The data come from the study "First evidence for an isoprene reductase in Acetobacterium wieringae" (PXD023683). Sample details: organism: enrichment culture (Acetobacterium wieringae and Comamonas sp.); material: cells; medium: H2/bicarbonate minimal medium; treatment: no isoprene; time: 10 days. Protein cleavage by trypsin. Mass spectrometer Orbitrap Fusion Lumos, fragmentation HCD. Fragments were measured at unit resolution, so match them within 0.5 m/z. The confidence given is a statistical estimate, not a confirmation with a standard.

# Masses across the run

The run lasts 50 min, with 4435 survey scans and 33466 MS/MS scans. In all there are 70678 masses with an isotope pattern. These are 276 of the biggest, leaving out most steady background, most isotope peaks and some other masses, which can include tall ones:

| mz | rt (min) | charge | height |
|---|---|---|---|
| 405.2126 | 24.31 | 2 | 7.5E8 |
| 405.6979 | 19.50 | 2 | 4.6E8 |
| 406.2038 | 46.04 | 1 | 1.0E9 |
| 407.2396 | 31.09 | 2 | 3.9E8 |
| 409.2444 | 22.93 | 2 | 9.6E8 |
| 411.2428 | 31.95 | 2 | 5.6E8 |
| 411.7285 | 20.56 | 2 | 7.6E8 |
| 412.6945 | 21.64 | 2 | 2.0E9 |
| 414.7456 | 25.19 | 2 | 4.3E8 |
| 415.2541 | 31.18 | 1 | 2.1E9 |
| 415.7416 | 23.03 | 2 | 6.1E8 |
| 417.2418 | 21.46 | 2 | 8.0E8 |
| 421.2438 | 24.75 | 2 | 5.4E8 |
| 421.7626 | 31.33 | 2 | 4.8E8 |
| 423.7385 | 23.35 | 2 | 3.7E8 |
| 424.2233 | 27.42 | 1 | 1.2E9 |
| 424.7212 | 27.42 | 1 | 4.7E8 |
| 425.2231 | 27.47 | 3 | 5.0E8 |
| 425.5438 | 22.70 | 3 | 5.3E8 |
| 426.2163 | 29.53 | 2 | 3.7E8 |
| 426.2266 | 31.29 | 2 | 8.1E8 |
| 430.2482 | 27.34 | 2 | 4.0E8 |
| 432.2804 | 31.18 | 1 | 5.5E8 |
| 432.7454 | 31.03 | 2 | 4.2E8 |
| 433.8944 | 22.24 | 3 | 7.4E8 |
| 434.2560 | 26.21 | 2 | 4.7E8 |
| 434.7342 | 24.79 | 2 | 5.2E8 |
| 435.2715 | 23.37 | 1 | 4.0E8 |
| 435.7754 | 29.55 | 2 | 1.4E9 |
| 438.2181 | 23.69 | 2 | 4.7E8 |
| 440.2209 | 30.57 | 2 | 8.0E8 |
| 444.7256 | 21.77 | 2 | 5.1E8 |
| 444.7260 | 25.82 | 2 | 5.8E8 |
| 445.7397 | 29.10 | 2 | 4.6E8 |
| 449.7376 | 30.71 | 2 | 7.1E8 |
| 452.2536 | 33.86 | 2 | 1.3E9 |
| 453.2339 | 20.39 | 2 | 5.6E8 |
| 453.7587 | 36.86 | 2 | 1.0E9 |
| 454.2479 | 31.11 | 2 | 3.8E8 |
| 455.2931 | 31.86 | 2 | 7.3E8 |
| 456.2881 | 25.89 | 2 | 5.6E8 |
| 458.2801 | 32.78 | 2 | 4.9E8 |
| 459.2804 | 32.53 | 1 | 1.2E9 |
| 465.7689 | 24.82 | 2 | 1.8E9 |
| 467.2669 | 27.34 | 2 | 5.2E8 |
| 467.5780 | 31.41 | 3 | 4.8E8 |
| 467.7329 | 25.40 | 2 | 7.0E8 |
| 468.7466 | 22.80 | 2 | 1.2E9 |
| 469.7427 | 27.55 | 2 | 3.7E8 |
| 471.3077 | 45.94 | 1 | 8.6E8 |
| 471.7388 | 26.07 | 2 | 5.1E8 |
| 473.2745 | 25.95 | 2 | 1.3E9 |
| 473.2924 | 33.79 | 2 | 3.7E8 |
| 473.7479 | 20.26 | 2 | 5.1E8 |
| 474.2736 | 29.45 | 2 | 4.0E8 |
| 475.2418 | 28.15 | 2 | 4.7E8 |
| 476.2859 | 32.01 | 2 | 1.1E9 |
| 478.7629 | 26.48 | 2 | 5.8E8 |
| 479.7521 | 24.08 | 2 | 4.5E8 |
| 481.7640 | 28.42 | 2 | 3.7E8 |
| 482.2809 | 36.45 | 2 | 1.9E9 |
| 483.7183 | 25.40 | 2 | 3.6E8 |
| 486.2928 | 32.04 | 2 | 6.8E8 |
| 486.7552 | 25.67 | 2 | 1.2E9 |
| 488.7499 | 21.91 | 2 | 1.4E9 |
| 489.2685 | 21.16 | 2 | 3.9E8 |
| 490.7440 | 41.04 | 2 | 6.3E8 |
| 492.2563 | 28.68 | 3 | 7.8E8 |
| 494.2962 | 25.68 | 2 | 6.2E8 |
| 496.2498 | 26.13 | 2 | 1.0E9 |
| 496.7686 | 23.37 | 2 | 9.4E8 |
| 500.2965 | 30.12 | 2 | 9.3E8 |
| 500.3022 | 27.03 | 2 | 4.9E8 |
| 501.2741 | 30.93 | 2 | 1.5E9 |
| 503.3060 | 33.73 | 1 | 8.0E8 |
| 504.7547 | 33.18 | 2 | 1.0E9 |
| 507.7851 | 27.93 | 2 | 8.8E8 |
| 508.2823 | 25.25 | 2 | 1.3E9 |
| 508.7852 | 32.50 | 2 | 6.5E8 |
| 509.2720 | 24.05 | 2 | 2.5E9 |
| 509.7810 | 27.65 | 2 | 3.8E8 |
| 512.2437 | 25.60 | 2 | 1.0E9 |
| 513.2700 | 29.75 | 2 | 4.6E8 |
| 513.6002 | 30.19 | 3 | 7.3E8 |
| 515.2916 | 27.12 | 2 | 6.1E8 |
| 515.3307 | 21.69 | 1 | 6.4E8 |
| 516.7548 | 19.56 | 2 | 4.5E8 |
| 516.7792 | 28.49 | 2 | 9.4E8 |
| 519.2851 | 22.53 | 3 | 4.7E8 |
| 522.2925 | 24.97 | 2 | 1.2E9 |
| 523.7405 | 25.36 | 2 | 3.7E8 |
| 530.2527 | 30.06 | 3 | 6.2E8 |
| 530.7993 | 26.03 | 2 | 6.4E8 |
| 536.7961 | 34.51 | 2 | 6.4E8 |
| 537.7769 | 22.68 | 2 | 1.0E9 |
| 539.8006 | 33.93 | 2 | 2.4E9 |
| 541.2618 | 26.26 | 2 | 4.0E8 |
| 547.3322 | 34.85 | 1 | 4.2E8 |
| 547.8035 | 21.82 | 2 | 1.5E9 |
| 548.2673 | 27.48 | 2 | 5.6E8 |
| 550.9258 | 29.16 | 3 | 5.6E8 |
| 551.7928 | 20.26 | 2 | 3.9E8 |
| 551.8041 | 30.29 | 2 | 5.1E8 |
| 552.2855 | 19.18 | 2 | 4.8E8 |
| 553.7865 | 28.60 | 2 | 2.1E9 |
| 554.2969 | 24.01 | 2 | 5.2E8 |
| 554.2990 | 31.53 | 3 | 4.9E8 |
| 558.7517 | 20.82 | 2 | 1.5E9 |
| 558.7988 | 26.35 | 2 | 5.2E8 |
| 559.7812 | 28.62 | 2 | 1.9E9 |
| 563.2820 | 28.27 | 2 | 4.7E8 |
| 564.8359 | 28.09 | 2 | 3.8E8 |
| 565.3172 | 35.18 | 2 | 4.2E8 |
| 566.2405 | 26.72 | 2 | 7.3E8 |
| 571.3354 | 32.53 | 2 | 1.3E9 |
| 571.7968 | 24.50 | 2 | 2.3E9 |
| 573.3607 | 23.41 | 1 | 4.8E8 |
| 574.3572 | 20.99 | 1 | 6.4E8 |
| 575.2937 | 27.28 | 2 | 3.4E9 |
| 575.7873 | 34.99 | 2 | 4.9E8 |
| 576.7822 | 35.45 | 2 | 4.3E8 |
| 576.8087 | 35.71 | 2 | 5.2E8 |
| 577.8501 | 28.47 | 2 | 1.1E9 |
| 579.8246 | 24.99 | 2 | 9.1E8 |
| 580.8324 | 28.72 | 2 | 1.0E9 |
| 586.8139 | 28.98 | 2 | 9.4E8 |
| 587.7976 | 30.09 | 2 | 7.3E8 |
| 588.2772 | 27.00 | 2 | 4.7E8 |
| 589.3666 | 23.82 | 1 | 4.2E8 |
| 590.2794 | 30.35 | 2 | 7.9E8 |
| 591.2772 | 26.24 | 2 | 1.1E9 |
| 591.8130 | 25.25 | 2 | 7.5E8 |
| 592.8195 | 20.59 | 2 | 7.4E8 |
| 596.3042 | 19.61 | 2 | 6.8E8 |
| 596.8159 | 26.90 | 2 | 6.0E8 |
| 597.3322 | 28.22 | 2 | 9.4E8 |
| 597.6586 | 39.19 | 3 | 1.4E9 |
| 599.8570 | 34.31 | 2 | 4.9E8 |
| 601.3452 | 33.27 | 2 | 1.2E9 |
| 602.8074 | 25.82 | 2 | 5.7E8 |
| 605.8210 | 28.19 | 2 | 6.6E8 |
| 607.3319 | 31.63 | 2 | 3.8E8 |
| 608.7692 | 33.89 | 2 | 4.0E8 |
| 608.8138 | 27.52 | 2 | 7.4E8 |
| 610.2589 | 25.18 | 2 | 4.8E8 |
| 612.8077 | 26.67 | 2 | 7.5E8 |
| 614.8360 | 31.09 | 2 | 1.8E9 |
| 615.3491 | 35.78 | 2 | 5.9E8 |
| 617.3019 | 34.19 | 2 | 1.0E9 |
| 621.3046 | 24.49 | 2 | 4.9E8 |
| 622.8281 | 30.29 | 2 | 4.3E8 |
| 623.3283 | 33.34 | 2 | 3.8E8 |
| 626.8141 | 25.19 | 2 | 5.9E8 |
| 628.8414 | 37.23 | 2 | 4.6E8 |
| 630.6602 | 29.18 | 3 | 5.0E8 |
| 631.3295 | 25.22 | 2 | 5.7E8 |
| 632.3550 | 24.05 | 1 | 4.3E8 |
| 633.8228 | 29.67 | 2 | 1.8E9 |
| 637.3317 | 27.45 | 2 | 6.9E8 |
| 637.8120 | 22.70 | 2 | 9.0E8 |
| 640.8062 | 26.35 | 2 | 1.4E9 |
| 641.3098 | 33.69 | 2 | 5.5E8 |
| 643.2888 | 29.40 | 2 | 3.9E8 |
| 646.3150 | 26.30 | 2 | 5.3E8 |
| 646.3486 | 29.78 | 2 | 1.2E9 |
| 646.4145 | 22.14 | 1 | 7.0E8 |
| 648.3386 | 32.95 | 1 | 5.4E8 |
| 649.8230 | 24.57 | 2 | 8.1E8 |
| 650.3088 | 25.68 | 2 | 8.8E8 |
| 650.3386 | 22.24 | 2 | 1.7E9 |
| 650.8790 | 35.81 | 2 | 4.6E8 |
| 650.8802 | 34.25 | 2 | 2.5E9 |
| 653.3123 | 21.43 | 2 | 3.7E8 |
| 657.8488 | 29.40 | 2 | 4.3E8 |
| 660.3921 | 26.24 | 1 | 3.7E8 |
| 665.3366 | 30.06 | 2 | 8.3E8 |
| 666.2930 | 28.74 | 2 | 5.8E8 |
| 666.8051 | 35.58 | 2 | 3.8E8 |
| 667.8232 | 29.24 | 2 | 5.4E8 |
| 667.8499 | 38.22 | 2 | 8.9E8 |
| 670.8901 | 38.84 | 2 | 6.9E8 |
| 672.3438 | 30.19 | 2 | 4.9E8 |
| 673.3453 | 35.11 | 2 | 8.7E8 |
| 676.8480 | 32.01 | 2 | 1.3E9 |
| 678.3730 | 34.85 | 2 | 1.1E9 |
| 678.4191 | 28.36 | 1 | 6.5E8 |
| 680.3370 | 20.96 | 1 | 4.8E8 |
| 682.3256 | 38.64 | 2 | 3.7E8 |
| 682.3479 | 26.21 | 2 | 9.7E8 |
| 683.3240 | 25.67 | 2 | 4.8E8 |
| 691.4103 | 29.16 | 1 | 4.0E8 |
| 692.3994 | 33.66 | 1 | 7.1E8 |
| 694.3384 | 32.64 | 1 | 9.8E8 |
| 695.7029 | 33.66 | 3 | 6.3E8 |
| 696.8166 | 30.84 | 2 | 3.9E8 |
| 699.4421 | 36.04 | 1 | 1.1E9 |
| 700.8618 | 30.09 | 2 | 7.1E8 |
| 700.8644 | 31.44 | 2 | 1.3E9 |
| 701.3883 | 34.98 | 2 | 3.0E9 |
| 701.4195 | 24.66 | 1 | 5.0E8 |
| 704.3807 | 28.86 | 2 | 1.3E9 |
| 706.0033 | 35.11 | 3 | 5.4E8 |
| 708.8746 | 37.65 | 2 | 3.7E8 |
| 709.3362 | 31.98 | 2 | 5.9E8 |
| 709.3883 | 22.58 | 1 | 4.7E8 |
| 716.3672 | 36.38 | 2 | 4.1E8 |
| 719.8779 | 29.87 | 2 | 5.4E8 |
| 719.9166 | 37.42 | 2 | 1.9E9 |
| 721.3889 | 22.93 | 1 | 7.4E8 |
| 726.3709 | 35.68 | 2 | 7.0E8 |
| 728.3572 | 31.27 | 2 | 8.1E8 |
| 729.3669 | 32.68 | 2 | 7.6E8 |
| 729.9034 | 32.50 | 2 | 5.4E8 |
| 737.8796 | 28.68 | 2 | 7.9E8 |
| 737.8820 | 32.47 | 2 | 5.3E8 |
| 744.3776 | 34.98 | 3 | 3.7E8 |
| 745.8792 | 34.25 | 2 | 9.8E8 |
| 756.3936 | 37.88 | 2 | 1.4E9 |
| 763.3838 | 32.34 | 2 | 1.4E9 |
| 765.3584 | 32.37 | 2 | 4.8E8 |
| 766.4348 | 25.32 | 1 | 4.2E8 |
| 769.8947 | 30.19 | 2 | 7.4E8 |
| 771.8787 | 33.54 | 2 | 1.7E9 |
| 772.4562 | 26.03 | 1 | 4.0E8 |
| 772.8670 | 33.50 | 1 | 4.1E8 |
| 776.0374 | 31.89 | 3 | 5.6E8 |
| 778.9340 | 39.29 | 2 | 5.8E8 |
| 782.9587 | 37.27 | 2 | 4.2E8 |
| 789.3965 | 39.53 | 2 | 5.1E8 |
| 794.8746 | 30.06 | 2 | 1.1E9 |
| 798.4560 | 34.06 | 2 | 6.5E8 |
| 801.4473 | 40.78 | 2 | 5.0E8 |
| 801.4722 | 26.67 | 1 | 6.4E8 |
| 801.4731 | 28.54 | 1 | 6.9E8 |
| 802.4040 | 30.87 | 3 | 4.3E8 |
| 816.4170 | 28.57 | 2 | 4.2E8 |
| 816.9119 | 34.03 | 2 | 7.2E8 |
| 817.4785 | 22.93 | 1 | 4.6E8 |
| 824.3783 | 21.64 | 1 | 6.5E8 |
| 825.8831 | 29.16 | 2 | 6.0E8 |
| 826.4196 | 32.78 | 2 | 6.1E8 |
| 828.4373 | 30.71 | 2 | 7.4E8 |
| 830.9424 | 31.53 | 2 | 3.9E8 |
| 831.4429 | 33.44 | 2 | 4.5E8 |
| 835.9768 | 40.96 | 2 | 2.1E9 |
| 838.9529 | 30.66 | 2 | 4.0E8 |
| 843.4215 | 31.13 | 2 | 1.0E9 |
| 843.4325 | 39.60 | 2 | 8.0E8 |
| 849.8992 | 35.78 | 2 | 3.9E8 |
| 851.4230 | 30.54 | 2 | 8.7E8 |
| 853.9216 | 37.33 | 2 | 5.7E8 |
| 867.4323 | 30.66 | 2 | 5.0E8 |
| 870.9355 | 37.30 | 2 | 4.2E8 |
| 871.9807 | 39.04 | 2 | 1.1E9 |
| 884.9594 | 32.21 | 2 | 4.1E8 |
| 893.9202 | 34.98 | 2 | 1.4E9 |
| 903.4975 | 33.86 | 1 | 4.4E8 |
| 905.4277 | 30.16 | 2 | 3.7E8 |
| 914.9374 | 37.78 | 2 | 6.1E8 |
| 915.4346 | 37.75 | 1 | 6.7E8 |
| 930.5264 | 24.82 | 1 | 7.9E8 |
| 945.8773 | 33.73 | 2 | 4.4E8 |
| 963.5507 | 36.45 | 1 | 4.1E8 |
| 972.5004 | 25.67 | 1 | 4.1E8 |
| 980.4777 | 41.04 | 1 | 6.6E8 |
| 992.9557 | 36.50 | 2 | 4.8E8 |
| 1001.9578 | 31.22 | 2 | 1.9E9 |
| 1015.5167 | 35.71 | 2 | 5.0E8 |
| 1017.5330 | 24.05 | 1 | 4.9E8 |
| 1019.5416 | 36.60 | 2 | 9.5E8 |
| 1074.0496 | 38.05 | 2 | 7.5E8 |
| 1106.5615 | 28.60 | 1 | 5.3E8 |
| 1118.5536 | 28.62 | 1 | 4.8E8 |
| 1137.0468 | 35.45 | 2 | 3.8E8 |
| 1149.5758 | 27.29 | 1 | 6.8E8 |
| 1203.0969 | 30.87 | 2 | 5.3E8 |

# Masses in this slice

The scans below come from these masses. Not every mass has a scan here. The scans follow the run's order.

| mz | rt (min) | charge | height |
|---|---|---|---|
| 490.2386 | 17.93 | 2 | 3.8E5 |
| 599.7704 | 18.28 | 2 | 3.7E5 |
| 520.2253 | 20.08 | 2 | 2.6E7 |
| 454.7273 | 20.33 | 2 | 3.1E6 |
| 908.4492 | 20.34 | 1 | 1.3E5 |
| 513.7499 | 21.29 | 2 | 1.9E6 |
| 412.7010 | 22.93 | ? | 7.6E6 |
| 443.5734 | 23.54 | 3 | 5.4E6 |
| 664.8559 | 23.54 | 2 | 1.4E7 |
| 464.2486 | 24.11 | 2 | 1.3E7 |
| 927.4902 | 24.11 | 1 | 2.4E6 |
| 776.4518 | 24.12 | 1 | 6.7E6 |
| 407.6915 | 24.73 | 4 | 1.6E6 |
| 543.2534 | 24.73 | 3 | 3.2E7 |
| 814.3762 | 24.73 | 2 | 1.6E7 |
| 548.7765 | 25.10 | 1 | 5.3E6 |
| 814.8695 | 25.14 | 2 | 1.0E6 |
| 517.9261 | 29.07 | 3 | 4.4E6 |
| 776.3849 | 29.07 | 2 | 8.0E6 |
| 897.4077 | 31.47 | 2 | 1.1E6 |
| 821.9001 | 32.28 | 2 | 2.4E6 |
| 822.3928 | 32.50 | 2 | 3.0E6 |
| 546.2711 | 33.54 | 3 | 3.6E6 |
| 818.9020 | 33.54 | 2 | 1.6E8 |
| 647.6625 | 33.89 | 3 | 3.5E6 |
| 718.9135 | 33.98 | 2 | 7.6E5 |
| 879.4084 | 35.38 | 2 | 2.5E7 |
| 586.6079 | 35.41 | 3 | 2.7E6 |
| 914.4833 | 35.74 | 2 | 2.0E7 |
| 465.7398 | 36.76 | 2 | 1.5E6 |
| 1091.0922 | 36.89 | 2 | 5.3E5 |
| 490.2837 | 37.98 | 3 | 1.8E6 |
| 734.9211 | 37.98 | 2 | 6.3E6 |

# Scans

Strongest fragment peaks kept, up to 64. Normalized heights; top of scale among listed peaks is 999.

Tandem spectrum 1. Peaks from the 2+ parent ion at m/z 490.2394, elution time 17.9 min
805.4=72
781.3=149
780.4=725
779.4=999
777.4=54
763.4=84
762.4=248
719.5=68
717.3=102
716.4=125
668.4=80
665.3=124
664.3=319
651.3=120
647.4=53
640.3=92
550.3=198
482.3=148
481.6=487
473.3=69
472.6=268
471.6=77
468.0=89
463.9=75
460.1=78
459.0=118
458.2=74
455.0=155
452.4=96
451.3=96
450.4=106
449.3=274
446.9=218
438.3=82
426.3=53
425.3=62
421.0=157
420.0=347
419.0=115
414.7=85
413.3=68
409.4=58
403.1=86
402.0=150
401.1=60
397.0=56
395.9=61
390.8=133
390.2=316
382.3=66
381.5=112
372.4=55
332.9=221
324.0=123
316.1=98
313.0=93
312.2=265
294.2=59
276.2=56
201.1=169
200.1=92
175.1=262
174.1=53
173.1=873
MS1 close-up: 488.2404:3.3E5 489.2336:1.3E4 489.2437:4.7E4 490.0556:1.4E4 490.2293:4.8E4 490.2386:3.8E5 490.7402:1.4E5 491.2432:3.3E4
Best candidate: SLDNTHHR, probability 0.99
Fragment matches: {"y1": 175.1, "y2": 312.2, "y3": 449.3, "y4": 550.3, "y5": 664.3, "y5^2": 332.9, "y6": 779.4, "y6^2": 390.2, "y7^2": 446.9, "b2": 201.1, "b3": 316.1, "b6": 668.4, "b7": 805.4, "y2-H2O": 294.2, "y5-NH3": 647.4, "b6-NH3": 651.3, "a2": 173.1, "a6": 640.3, "a7": 777.4, "prec-H2O^2": 481.6, "y3+i": 450.4, "y5+i": 665.3}

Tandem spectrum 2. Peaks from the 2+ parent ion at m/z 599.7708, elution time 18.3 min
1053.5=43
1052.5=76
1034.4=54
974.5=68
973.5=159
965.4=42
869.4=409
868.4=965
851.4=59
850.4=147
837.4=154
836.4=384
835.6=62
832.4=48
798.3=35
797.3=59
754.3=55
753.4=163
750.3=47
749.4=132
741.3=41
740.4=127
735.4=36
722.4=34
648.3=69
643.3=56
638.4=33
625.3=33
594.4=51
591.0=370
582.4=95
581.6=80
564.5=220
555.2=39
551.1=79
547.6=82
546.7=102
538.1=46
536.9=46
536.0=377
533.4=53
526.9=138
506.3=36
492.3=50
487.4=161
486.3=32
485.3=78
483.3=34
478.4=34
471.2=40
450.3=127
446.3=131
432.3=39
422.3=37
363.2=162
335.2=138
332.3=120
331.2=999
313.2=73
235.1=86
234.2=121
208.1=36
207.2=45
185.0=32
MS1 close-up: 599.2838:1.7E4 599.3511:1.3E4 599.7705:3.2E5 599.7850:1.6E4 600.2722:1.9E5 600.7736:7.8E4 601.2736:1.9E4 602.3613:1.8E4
Best candidate: AGPHSTSDDPSK, probability 0.99
Fragment matches: {"y2": 234.2, "y3": 331.2, "y4": 446.3, "y6": 648.3, "y7": 749.4, "y8": 836.4, "y9": 973.5, "y9^2": 487.4, "y10^2": 536.0, "y11^2": 564.5, "b4": 363.2, "b5": 450.3, "b7": 638.4, "b8": 753.4, "b9": 868.4, "b10": 965.4, "y3-H2O": 313.2, "b5-H2O": 432.3, "b6-H2O": 533.4, "b8-H2O": 735.4, "b9-H2O": 850.4, "b11-H2O": 1034.4, "a4": 335.2, "a5": 422.3, "b11^2 or y10-H2O^2": 526.9, "prec-H2O^2": 591.0, "y7+i": 750.3, "b8+i": 754.3, "y8+i": 837.4, "b9-H2O+i": 851.4, "b9+i": 869.4, "y9+i": 974.5}

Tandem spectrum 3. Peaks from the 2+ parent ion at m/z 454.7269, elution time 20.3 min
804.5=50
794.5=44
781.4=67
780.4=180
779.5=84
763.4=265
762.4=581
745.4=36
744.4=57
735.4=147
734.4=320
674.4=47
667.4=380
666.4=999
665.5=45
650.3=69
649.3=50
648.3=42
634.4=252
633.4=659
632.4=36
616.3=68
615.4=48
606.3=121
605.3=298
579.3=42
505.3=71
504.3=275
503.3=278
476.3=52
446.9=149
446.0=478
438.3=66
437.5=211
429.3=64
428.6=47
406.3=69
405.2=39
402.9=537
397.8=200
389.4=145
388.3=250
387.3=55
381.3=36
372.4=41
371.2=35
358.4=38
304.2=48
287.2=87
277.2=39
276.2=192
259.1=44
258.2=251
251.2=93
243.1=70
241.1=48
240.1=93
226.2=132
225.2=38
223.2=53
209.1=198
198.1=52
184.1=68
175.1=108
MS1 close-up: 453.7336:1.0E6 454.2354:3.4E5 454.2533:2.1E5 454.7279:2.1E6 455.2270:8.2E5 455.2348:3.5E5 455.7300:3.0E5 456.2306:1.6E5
Best candidate: QFEDLTR, probability 0.90
Fragment matches: {"y1": 175.1, "y4": 504.3, "y5": 633.4, "y6": 780.4, "b3": 405.2, "b6": 734.4, "b3-H2O": 387.3, "a5": 605.3, "b2-H2O or y2-H2O": 258.2, "b2 or y2": 276.2, "prec-H2O^2": 446.0, "y4+i": 505.3, "y5+i": 634.4, "b6+i": 735.4, "y6+i": 781.4}

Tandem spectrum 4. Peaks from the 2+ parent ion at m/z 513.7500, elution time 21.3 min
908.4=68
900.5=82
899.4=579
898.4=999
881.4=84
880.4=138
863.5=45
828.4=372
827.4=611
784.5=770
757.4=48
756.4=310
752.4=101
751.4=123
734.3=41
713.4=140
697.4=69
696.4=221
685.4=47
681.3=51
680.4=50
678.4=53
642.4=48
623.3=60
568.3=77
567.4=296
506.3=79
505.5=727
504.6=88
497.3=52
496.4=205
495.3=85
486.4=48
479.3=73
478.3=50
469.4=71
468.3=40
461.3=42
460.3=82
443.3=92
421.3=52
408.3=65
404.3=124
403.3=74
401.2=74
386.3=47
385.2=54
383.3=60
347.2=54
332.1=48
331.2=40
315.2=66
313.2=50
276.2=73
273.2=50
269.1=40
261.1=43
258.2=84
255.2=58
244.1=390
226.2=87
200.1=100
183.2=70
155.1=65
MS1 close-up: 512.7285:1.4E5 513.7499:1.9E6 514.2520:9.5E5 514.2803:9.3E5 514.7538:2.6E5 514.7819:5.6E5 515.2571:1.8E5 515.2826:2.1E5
Best candidate: KAMEYGAEK, probability 0.99
Fragment matches: {"y2": 276.2, "y3": 347.2, "y4": 404.3, "y5": 567.4, "y6": 696.4, "y7": 827.4, "y8": 898.4, "b2": 200.1, "b3": 331.2, "b4": 460.3, "b5": 623.3, "b6": 680.4, "b7": 751.4, "b8": 880.4, "y2-H2O": 258.2, "y6-H2O": 678.4, "b2-NH3": 183.2, "b3-H2O": 313.2, "b4-NH3": 443.3, "b7-NH3": 734.3, "b8-NH3": 863.5, "prec-H2O^2": 504.6, "y5+i": 568.3, "y6+i": 697.4, "y7+i": 828.4, "y8+i": 899.4}

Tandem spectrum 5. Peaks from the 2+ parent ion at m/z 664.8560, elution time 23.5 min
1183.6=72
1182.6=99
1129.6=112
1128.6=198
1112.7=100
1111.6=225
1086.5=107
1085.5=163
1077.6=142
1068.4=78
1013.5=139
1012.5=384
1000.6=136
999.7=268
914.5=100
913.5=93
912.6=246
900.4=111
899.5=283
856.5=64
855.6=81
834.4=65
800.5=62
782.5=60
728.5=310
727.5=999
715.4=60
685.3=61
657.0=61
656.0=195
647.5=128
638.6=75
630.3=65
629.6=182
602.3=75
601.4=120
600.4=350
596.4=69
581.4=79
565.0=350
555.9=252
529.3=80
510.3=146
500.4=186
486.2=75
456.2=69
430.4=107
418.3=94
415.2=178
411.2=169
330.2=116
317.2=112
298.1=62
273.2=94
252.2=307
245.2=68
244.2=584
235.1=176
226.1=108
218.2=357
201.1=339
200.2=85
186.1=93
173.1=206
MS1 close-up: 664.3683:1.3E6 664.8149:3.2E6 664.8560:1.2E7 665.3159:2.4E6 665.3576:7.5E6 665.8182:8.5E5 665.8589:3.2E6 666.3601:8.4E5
Best candidate: AEESGKPAEIVAK, probability 0.99
Fragment matches: {"y2": 218.2, "y3": 317.2, "y4": 430.4, "y7": 727.5, "y8": 855.6, "y9": 912.6, "y10": 999.7, "y10^2": 500.4, "y11": 1128.6, "y11^2": 565.0, "y12^2": 629.6, "b2": 201.1, "b3": 330.2, "b6": 602.3, "b9": 899.5, "b10": 1012.5, "b11": 1111.6, "b12": 1182.6, "y2-H2O": 200.2, "b5-H2O": 456.2, "a2": 173.1, "prec-H2O^2": 656.0, "y7+i": 728.5, "b9+i": 900.4, "y9+i": 913.5, "y10+i": 1000.6, "b10+i": 1013.5, "b11+i": 1112.7, "y11+i": 1129.6, "b12+i": 1183.6}

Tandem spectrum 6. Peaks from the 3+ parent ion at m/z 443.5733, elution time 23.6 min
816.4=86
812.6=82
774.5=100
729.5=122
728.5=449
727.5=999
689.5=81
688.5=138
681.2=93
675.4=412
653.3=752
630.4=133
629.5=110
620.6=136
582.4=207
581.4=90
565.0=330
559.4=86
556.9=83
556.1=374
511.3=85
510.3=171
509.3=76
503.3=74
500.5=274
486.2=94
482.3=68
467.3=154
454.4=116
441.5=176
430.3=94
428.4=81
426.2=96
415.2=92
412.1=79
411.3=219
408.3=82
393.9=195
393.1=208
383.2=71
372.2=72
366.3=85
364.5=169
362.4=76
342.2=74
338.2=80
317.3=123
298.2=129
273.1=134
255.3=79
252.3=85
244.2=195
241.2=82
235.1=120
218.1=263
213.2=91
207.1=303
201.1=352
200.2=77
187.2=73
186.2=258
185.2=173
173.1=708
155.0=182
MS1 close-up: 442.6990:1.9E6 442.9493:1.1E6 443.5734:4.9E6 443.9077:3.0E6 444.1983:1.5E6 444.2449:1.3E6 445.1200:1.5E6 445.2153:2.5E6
The same neutral mass as scan 5, at another charge and at about the same time. Recurring here: that scan's b2, y2, y3, y4, y7, y10^2, y11^2 and y12^2.
Best candidate: AEESGKPAEIVAK, probability 0.99
Fragment matches: {"y2": 218.1, "y3": 317.3, "y4": 430.3, "y5": 559.4, "y6": 630.4, "y7": 727.5, "y7^2": 364.5, "y8^2": 428.4, "y10^2": 500.5, "y11^2": 565.0, "y12^2": 629.5, "b2": 201.1, "y2-H2O": 200.2, "a2": 173.1, "b11^2 or y11-H2O^2": 556.1, "y7+i": 728.5}

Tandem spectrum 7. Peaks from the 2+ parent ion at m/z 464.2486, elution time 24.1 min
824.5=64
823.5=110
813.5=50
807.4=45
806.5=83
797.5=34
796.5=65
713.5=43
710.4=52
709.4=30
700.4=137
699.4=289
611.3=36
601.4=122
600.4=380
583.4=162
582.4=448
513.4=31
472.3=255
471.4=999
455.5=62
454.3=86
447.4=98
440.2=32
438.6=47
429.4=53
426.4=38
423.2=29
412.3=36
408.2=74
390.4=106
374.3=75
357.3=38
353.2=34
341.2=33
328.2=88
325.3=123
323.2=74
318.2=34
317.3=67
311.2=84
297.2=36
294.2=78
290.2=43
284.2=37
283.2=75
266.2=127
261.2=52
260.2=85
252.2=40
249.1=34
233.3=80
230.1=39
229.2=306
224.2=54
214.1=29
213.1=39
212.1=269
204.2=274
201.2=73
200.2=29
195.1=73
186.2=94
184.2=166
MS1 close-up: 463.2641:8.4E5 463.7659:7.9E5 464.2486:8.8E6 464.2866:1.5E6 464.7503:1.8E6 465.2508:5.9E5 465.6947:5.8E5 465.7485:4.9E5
Best candidate: NNVEPNIK, probability 0.99
Fragment matches: {"y2": 260.2, "y3": 374.3, "y4": 471.4, "y5": 600.4, "y6": 699.4, "y7": 813.5, "b2": 229.2, "b3": 328.2, "y3-NH3": 357.3, "y4-NH3": 454.3, "y5-H2O": 582.4, "y7-NH3": 796.5, "b2-NH3": 212.1, "b3-NH3": 311.2, "b4-NH3": 440.2, "a2": 201.2, "y4+i": 472.3, "y5+i": 601.4, "y6+i": 700.4, "y7-NH3+i": 797.5}

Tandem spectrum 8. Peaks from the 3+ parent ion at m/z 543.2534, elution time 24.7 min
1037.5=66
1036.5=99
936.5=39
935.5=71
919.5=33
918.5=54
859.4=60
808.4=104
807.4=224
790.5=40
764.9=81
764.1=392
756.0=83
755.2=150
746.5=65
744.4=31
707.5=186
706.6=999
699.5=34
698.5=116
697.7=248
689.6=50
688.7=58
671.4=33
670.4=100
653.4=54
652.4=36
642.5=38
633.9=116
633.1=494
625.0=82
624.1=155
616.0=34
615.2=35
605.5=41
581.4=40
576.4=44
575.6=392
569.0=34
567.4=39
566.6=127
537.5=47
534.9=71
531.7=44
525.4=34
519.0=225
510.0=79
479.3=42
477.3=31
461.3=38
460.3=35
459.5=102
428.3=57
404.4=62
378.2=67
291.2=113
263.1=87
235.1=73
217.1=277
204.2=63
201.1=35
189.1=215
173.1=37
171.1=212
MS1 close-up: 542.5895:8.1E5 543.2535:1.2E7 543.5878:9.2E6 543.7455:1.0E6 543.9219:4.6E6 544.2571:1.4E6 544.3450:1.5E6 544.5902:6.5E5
Best candidate: TDFDLTQHQNHSGK, probability 0.99
Fragment matches: {"y2": 204.2, "y3": 291.2, "y4": 428.3, "y6": 670.4, "y7": 807.4, "y7^2": 404.4, "y8": 935.5, "y9": 1036.5, "y9^2": 519.0, "y10^2": 575.6, "y11^2": 633.1, "y12^2": 706.6, "y13^2": 764.1, "b2": 217.1, "b4": 479.3, "y6-H2O": 652.4, "y8-NH3": 918.5, "y8-H2O^2": 459.5, "b4-H2O": 461.3, "a2": 189.1, "y6+i": 671.4, "y7+i": 808.4, "y8-NH3+i": 919.5, "y8+i": 936.5, "y9+i": 1037.5}

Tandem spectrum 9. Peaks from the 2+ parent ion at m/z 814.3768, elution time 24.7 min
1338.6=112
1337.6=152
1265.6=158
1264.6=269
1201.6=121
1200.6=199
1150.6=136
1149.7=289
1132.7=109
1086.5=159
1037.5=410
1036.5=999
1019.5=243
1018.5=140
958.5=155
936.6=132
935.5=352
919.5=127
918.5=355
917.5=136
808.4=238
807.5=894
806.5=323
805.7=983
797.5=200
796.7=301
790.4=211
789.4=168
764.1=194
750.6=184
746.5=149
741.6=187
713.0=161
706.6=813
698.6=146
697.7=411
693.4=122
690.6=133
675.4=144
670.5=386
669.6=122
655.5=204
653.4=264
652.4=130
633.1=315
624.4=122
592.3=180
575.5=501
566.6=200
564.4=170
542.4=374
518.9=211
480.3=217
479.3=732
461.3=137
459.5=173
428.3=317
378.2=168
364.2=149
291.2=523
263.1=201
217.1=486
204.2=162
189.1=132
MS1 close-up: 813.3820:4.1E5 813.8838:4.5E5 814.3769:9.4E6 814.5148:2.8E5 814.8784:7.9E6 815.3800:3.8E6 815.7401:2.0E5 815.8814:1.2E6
The same neutral mass as scan 8, at another charge and at about the same time. Recurring here: scan 8's y7, y8, y9, y9^2, y10^2, y11^2, y12^2 and y13^2.
Best candidate: TDFDLTQHQNHSGK, probability 0.99
Fragment matches: {"y2": 204.2, "y3": 291.2, "y4": 428.3, "y5": 542.4, "y6": 670.5, "y7": 807.5, "y8": 935.5, "y9": 1036.5, "y9^2": 518.9, "y10": 1149.7, "y10^2": 575.5, "y11": 1264.6, "y11^2": 633.1, "y12^2": 706.6, "y13^2": 764.1, "b2": 217.1, "b3": 364.2, "b4": 479.3, "b5": 592.3, "b6": 693.4, "b8": 958.5, "b9": 1086.5, "b10": 1200.6, "b11": 1337.6, "b11^2": 669.6, "b12^2": 713.0, "b13^2": 741.6, "y6-H2O": 652.4, "y6-NH3": 653.4, "y7-H2O": 789.4, "y7-NH3": 790.4, "y8-H2O": 917.5, "y8-NH3": 918.5, "y9-H2O": 1018.5, "y9-NH3": 1019.5, "y10-NH3": 1132.7, "b4-H2O": 461.3, "b6-H2O": 675.4, "a2": 189.1, "a5": 564.4, "prec-H2O^2": 805.7, "b4+i": 480.3, "y7+i": 808.4, "y8-NH3+i": 919.5, "y8+i": 936.6, "y9+i": 1037.5, "y10+i": 1150.6, "b10+i": 1201.6, "y11+i": 1265.6, "b11+i": 1338.6}

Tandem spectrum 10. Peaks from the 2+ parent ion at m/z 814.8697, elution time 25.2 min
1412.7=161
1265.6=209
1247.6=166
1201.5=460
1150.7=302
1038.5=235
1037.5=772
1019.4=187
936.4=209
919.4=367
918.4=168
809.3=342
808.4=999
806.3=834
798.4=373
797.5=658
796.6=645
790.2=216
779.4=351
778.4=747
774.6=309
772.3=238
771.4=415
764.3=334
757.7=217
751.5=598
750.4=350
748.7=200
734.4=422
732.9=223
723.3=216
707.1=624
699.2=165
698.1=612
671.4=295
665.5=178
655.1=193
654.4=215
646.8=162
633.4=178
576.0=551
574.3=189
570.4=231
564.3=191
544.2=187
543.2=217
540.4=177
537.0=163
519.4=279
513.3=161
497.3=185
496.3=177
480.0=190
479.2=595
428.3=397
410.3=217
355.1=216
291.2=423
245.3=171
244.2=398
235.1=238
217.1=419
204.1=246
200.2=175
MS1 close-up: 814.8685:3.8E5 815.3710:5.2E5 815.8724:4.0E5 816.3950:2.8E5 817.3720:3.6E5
Against scan 9, the neutral mass is about 0.99 Da heavier. The peaks in common include that scan's b2, b4, y2, y3, y4, y11^2, y12^2 and y13^2.
Best candidate: TDFDLTQHQN(deam)HSGK, probability 0.98
Fragment matches: {"y2": 204.1, "y3": 291.2, "y4": 428.3, "y5": 543.2, "y6": 671.4, "y7": 808.4, "y8": 936.4, "y9": 1037.5, "y9^2": 519.4, "y10": 1150.7, "y10^2": 576.0, "y11": 1265.6, "y11^2": 633.4, "y12": 1412.7, "y12^2": 707.1, "y13^2": 764.3, "b2": 217.1, "b4": 479.2, "b10": 1201.5, "y4-H2O": 410.3, "y6-NH3": 654.4, "y8-H2O": 918.4, "y9-H2O": 1019.4, "y11-H2O": 1247.6, "b5-H2O": 574.3, "a5": 564.3, "b4+i": 480.0, "y7+i": 809.3, "y9+i": 1038.5}

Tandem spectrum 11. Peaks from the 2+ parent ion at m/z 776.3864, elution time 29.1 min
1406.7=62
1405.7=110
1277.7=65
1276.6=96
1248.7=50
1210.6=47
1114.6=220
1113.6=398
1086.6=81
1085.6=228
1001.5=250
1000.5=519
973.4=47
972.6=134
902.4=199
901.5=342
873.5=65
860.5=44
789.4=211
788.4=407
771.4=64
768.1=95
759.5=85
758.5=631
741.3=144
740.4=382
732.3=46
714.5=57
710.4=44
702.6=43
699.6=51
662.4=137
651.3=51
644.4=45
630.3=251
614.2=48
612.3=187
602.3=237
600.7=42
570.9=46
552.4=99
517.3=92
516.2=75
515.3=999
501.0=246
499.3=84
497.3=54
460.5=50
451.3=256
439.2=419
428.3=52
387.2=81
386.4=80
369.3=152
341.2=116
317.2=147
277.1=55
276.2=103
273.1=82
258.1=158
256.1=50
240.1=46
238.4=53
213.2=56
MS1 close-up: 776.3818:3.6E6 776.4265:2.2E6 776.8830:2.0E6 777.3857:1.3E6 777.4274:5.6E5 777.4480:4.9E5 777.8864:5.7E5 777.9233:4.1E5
Best candidate: RNDDSAEIVIYEK, probability 0.99
Fragment matches: {"y2": 276.2, "y3": 439.2, "y4": 552.4, "y5": 651.3, "b7": 788.4, "b8": 901.5, "b8^2": 451.3, "b9": 1000.5, "b10": 1113.6, "b11": 1276.6, "b12": 1405.7, "y2-H2O": 258.1, "y9-H2O^2": 517.3, "b3-NH3": 369.3, "b7-NH3": 771.4, "a8": 873.5, "a10": 1085.6, "a11": 1248.7, "b9^2 or b4": 501.0, "b7+i": 789.4, "b8+i": 902.4, "b9+i": 1001.5, "b10+i": 1114.6, "b11+i": 1277.7, "b12+i": 1406.7}

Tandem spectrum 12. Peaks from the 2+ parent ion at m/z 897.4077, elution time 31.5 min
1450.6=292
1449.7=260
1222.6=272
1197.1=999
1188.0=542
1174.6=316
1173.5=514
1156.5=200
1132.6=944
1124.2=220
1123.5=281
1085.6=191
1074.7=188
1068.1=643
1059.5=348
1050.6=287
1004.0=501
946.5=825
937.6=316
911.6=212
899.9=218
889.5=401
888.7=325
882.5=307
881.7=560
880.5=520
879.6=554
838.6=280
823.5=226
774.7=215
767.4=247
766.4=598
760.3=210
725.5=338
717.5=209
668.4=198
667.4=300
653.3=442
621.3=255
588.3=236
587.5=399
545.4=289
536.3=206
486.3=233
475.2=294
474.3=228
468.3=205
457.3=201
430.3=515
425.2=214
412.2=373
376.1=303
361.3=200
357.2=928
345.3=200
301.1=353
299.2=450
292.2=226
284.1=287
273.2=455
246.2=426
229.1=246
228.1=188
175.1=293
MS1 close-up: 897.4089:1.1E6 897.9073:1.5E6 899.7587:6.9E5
Best candidate: NNQTNHSDFDFEVVK, probability 0.99
Fragment matches: {"y2": 246.2, "y3": 345.3, "y4": 474.3, "y5": 621.3, "y9": 1085.6, "y10": 1222.6, "b2": 229.1, "b3": 357.2, "b8": 911.6, "b10": 1173.5, "b10^2": 587.5, "b12": 1449.7, "b12^2": 725.5, "y2-H2O": 228.1, "y4-NH3": 457.3, "b10-NH3": 1156.5, "a4": 430.3, "prec-H2O^2": 888.7, "b10+i": 1174.6, "b12+i": 1450.6}

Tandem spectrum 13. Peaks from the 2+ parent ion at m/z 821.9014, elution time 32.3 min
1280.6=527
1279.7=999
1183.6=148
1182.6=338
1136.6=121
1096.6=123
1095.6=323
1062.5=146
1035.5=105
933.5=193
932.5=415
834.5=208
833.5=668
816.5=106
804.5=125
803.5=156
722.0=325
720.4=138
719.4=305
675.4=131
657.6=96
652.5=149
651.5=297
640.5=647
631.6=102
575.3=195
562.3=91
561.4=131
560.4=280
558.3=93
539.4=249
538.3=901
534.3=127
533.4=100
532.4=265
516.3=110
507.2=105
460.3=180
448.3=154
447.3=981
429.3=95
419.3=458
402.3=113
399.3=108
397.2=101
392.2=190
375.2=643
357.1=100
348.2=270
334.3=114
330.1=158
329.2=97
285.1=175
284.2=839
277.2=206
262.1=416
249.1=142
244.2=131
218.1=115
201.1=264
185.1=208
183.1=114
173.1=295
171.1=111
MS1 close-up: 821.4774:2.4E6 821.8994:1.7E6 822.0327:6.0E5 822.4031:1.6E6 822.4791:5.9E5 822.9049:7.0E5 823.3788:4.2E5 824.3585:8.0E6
Best candidate: SLYPSYVNGSDLEAK, probability 0.99
Fragment matches: {"y2": 218.1, "y4": 460.3, "y5": 575.3, "y7": 719.4, "y8": 833.5, "y9": 932.5, "y10": 1095.6, "y11": 1182.6, "y12": 1279.7, "y12^2": 640.5, "y13^2": 722.0, "b2": 201.1, "y3-H2O": 329.2, "y5-NH3": 558.3, "a2": 173.1, "y7+i": 720.4, "y8+i": 834.5, "y9+i": 933.5, "y10+i": 1096.6, "y12+i": 1280.6}

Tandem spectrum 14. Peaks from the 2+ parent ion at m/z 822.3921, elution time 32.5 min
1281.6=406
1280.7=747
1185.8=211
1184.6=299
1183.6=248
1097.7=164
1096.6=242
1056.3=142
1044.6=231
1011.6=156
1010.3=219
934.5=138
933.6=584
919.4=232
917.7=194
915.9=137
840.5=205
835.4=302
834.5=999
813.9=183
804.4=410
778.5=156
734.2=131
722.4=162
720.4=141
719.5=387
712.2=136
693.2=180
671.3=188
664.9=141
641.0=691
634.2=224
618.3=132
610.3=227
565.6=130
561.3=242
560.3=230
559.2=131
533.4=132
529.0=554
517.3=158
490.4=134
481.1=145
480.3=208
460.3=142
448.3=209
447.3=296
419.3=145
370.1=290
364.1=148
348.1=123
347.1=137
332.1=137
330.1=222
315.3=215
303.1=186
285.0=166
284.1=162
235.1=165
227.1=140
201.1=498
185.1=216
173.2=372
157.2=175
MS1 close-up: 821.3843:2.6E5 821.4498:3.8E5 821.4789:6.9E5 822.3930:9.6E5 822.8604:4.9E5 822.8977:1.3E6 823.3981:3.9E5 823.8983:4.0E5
Compared with scan 13, the neutral mass is about 0.98 Da heavier. The peaks in common include scan 13's b2, y4, y7, y12^2 and y13^2.
Best candidate: SLYPSYVN(deam)GSDLEAK, probability 0.95
Fragment matches: {"y3": 347.1, "y4": 460.3, "y7": 719.5, "y8": 834.5, "y9": 933.6, "y10": 1096.6, "y11": 1183.6, "y12": 1280.7, "y12^2": 641.0, "y13^2": 722.4, "b2": 201.1, "b3": 364.1, "b11": 1184.6, "a2": 173.2, "y7+i": 720.4, "y8+i": 835.4, "y9+i": 934.5, "y10+i": 1097.7, "b11+i": 1185.8, "y12+i": 1281.6}

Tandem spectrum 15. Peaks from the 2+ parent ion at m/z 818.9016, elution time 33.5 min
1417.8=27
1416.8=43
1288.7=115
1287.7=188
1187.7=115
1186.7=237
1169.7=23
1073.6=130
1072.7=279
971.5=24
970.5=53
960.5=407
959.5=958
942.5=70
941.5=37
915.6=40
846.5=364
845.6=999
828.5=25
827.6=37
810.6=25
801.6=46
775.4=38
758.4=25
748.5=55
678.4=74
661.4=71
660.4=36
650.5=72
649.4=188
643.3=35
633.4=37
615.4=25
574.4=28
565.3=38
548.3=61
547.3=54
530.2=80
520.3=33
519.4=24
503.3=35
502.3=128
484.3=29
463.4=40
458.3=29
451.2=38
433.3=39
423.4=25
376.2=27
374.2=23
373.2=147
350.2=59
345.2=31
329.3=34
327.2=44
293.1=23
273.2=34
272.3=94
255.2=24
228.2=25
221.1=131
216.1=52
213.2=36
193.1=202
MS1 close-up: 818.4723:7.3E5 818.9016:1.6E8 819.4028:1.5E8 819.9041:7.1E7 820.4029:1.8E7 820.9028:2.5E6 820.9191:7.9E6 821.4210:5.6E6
Best candidate: GYETNINPVFETPR, probability 0.99
Fragment matches: {"y2": 272.3, "y3": 373.2, "y4": 502.3, "y5": 649.4, "y6": 748.5, "y7": 845.6, "y8": 959.5, "y9": 1072.7, "y10": 1186.7, "y11": 1287.7, "y12": 1416.8, "b2": 221.1, "b3": 350.2, "b4": 451.2, "b5": 565.3, "b6": 678.4, "y2-NH3": 255.2, "y4-H2O": 484.3, "y7-H2O": 827.6, "y8-H2O": 941.5, "y8-NH3": 942.5, "y10-NH3": 1169.7, "b4-H2O": 433.3, "b5-H2O": 547.3, "b5-NH3": 548.3, "b6-H2O": 660.4, "b6-NH3": 661.4, "b7-NH3": 775.4, "b9-H2O": 970.5, "a2": 193.1, "y3+i": 374.2, "y4+i": 503.3, "y7+i": 846.5, "y8+i": 960.5, "y9+i": 1073.6, "y10+i": 1187.7, "y11+i": 1288.7, "y12+i": 1417.8}

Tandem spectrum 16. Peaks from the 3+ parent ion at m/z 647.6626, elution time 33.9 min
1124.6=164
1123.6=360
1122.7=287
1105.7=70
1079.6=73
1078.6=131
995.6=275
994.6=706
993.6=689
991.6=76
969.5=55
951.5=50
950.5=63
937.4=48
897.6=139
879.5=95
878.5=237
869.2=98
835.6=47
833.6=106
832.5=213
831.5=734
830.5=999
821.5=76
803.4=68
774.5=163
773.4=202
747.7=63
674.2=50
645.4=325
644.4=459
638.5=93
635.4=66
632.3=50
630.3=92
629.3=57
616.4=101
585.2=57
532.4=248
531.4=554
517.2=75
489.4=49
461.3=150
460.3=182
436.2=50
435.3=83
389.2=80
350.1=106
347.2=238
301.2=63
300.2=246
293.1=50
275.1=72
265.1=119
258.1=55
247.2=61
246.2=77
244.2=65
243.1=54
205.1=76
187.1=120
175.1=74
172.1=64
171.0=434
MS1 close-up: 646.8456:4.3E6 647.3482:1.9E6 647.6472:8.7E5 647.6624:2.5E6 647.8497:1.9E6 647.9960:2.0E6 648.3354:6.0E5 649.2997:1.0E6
Best candidate: not identified

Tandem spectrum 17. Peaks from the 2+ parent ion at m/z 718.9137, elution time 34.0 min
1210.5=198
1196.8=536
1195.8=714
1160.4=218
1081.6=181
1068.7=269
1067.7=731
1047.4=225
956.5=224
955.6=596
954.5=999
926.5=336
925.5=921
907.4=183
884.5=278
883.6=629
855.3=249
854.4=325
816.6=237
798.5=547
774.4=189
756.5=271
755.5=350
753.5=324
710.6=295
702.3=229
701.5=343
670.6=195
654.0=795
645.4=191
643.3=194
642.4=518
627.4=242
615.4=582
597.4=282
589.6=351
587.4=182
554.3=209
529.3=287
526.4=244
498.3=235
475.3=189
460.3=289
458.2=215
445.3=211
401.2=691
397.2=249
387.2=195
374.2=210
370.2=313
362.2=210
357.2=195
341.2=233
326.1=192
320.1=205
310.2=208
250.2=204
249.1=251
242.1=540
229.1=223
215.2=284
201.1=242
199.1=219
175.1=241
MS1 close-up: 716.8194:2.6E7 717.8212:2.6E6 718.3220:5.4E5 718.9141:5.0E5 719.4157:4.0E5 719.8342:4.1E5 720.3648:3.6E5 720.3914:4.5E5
Best candidate: LQQLAQIIQPER, probability 0.99
Fragment matches: {"y1": 175.1, "y3": 401.2, "y4": 529.3, "y5": 642.4, "y6": 755.5, "y7": 883.6, "y8": 954.5, "y9": 1067.7, "y10": 1195.8, "b2": 242.1, "b3": 370.2, "b5": 554.3, "a5": 526.4, "y5+i": 643.3, "y7+i": 884.5, "y8+i": 955.6, "y9+i": 1068.7, "y10+i": 1196.8}

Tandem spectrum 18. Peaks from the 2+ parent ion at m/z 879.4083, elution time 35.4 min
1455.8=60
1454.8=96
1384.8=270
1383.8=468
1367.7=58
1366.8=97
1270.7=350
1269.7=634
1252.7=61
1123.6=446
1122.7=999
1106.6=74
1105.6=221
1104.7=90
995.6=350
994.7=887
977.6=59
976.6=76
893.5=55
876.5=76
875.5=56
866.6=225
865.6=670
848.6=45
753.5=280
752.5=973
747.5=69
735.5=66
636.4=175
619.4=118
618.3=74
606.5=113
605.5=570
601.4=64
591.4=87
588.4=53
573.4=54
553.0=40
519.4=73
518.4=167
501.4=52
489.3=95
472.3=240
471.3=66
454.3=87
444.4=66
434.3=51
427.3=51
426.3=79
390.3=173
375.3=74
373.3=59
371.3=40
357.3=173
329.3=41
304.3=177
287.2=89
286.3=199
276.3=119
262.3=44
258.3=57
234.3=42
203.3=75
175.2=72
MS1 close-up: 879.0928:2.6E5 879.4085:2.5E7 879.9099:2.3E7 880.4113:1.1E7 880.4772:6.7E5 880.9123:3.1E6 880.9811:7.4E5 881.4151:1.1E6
Best candidate: SDTANFQEIFSQNTR, probability 0.99
Fragment matches: {"y2": 276.3, "y3": 390.3, "y4": 518.4, "y5": 605.5, "y6": 752.5, "y7": 865.6, "y8": 994.7, "y9": 1122.7, "y10": 1269.7, "y11": 1383.8, "y12": 1454.8, "b2": 203.3, "b3": 304.3, "b4": 375.3, "b5": 489.3, "b6": 636.4, "b8": 893.5, "y2-H2O": 258.3, "y3-NH3": 373.3, "y4-NH3": 501.4, "y5-NH3": 588.4, "y6-NH3": 735.5, "y7-NH3": 848.6, "y8-H2O": 976.6, "y9-H2O": 1104.7, "y9-NH3": 1105.6, "y9-H2O^2": 553.0, "y10-NH3": 1252.7, "y11-NH3": 1366.8, "b3-H2O": 286.3, "b4-H2O": 357.3, "b5-H2O": 471.3, "b5-NH3": 472.3, "b6-H2O": 618.3, "b6-NH3": 619.4, "b7-NH3": 747.5, "b8-H2O": 875.5, "b8-NH3": 876.5, "y4+i": 519.4, "y5+i": 606.5, "y6+i": 753.5, "y7+i": 866.6, "y8+i": 995.6, "y9-NH3+i": 1106.6, "y9+i": 1123.6, "y10+i": 1270.7, "y11-NH3+i": 1367.7, "y11+i": 1384.8, "y12+i": 1455.8}

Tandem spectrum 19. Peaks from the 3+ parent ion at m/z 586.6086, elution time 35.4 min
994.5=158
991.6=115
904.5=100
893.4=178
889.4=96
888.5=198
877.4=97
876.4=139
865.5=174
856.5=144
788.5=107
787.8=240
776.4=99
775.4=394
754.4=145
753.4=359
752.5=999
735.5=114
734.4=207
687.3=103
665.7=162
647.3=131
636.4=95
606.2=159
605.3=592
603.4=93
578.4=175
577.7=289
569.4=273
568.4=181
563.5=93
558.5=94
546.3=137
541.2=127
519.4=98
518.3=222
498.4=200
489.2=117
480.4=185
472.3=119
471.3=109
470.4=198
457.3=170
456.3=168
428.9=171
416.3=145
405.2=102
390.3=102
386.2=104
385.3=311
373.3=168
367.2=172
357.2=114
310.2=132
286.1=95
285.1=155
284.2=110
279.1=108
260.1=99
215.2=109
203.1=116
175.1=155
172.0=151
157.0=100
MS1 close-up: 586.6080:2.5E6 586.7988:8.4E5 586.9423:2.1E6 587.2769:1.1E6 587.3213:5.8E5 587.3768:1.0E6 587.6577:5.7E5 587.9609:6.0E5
The same neutral mass as scan 18, at another charge and at about the same time. The peaks in common include scan 18's b6, b8, y3, y4, y5, y6, y7 and y8.
Best candidate: SDTANFQEIFSQNTR, probability 0.99
Fragment matches: {"y1": 175.1, "y3": 390.3, "y4": 518.3, "y5": 605.3, "y6": 752.5, "y7": 865.5, "y8": 994.5, "b2": 203.1, "b5": 489.2, "b6": 636.4, "b8": 893.4, "y6-H2O": 734.4, "b4-H2O": 357.2, "b10-H2O^2": 568.4, "y4+i": 519.4, "y5+i": 606.2, "y6-H2O+i": 735.5, "y6+i": 753.4}

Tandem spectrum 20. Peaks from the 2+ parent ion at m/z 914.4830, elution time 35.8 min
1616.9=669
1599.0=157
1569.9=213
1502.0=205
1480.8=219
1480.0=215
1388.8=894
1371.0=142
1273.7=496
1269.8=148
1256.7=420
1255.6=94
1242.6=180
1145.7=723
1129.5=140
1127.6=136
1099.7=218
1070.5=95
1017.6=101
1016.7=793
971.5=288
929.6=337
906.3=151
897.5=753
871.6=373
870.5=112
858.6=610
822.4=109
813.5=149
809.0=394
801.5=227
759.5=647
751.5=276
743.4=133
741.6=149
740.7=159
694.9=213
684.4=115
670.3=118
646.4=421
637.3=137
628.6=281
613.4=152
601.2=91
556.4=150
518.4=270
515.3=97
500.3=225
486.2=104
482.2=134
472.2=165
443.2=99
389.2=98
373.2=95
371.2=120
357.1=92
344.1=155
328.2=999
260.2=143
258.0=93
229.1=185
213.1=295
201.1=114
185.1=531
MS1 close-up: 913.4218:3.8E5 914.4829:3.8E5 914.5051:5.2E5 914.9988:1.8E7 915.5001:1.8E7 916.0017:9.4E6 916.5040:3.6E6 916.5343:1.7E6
Best candidate: none found

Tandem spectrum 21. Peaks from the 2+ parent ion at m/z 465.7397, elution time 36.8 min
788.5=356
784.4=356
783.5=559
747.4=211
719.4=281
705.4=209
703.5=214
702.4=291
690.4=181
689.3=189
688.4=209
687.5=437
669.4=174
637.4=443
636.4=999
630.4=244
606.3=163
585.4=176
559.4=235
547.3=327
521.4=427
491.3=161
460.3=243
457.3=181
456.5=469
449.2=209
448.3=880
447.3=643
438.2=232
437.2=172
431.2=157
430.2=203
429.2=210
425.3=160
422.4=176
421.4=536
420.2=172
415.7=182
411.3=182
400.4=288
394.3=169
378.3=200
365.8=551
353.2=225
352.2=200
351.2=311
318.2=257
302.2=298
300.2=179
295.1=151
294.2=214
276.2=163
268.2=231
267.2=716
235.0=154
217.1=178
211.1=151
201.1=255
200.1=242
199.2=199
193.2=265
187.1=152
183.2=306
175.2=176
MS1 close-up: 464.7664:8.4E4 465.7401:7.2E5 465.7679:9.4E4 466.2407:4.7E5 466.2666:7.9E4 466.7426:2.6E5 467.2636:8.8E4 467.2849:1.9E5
Best candidate: FFDGLGFK, probability 0.85
Fragment matches: {"y2": 294.2, "y3": 351.2, "y5": 521.4, "y6": 636.4, "y7": 783.5, "b2": 295.1, "y2-H2O": 276.2, "a2": 267.2, "prec-H2O^2": 456.5}

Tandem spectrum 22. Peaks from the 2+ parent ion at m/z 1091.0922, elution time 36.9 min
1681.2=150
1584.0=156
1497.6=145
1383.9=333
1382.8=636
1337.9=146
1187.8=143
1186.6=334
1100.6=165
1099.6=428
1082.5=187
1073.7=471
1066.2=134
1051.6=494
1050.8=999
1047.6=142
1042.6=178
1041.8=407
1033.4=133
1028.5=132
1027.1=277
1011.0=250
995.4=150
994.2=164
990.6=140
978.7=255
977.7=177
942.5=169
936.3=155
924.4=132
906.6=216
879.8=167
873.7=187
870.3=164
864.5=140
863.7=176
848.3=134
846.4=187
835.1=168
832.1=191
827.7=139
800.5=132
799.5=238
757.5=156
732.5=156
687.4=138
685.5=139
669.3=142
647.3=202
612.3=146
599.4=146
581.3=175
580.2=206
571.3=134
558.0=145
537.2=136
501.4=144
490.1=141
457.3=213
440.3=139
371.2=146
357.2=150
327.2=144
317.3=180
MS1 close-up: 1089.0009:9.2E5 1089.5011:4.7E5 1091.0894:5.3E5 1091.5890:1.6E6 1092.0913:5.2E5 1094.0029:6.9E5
Best candidate: EKLNLSNPVSPDSIADLAAVK, probability 0.99
Fragment matches: {"y3": 317.3, "y5": 501.4, "y7": 687.4, "y8": 800.5, "y11": 1099.6, "y12": 1186.6, "y14": 1382.8, "y16": 1584.0, "b3": 371.2, "b6": 685.5, "b7": 799.5, "y6-NH3": 599.4, "b9-NH3": 978.7, "a4": 457.3, "y11+i": 1100.6, "y12+i": 1187.8, "y14+i": 1383.9}

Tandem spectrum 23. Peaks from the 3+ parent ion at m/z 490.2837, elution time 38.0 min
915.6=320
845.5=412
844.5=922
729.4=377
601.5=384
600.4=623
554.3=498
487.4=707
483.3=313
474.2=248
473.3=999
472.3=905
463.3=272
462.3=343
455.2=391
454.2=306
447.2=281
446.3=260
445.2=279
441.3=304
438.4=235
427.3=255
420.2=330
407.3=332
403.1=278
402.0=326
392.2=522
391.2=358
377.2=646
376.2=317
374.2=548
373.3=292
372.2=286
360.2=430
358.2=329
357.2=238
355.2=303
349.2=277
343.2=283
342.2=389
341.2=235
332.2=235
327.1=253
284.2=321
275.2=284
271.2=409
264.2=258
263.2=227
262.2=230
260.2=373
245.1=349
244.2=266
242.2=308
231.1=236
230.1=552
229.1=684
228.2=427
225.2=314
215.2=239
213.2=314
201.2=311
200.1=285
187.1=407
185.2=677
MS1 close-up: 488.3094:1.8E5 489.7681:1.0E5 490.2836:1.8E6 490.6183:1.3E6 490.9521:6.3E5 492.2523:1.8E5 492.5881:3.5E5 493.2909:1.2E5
Best candidate: VIAAQAADELLNIK, probability 0.99
Fragment matches: {"y2": 260.2, "y3": 374.2, "y4": 487.4, "y4^2": 244.2, "y5": 600.4, "y6": 729.4, "y7": 844.5, "y8": 915.6, "b2": 213.2, "b3": 284.2, "b4": 355.2, "b5": 483.3, "b6": 554.3, "y3-NH3": 357.2, "a2": 185.2, "y7+i": 845.5}

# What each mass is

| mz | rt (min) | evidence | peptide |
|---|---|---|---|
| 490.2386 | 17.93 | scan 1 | SLDNTHHR |
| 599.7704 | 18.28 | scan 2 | AGPHSTSDDPSK |
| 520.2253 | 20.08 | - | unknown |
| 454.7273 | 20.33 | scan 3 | QFEDLTR |
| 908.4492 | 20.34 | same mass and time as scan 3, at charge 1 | QFEDLTR |
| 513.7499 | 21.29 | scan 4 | KAMEYGAEK |
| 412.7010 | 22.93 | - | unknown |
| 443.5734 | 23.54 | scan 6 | AEESGKPAEIVAK |
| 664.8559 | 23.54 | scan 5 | AEESGKPAEIVAK |
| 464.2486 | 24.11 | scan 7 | NNVEPNIK |
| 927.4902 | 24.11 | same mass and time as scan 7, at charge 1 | NNVEPNIK |
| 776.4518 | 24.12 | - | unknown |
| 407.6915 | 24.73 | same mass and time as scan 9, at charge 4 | TDFDLTQHQNHSGK |
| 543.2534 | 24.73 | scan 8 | TDFDLTQHQNHSGK |
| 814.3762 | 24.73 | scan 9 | TDFDLTQHQNHSGK |
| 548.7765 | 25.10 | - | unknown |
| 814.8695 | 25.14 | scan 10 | TDFDLTQHQN(deam)HSGK |
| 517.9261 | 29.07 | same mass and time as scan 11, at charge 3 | RNDDSAEIVIYEK |
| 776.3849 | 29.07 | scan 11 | RNDDSAEIVIYEK |
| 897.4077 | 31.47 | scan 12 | NNQTNHSDFDFEVVK |
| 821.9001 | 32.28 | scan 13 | SLYPSYVNGSDLEAK |
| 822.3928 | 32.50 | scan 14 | SLYPSYVN(deam)GSDLEAK |
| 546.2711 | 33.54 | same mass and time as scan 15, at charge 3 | GYETNINPVFETPR |
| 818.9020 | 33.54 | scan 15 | GYETNINPVFETPR |
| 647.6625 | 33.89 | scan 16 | unknown |
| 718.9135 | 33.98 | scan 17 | LQQLAQIIQPER |
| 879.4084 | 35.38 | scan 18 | SDTANFQEIFSQNTR |
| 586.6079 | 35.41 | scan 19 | SDTANFQEIFSQNTR |
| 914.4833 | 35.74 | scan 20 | unknown |
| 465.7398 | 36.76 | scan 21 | FFDGLGFK |
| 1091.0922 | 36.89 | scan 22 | EKLNLSNPVSPDSIADLAAVK |
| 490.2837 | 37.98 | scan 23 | VIAAQAADELLNIK |
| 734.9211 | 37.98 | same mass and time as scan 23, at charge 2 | VIAAQAADELLNIK |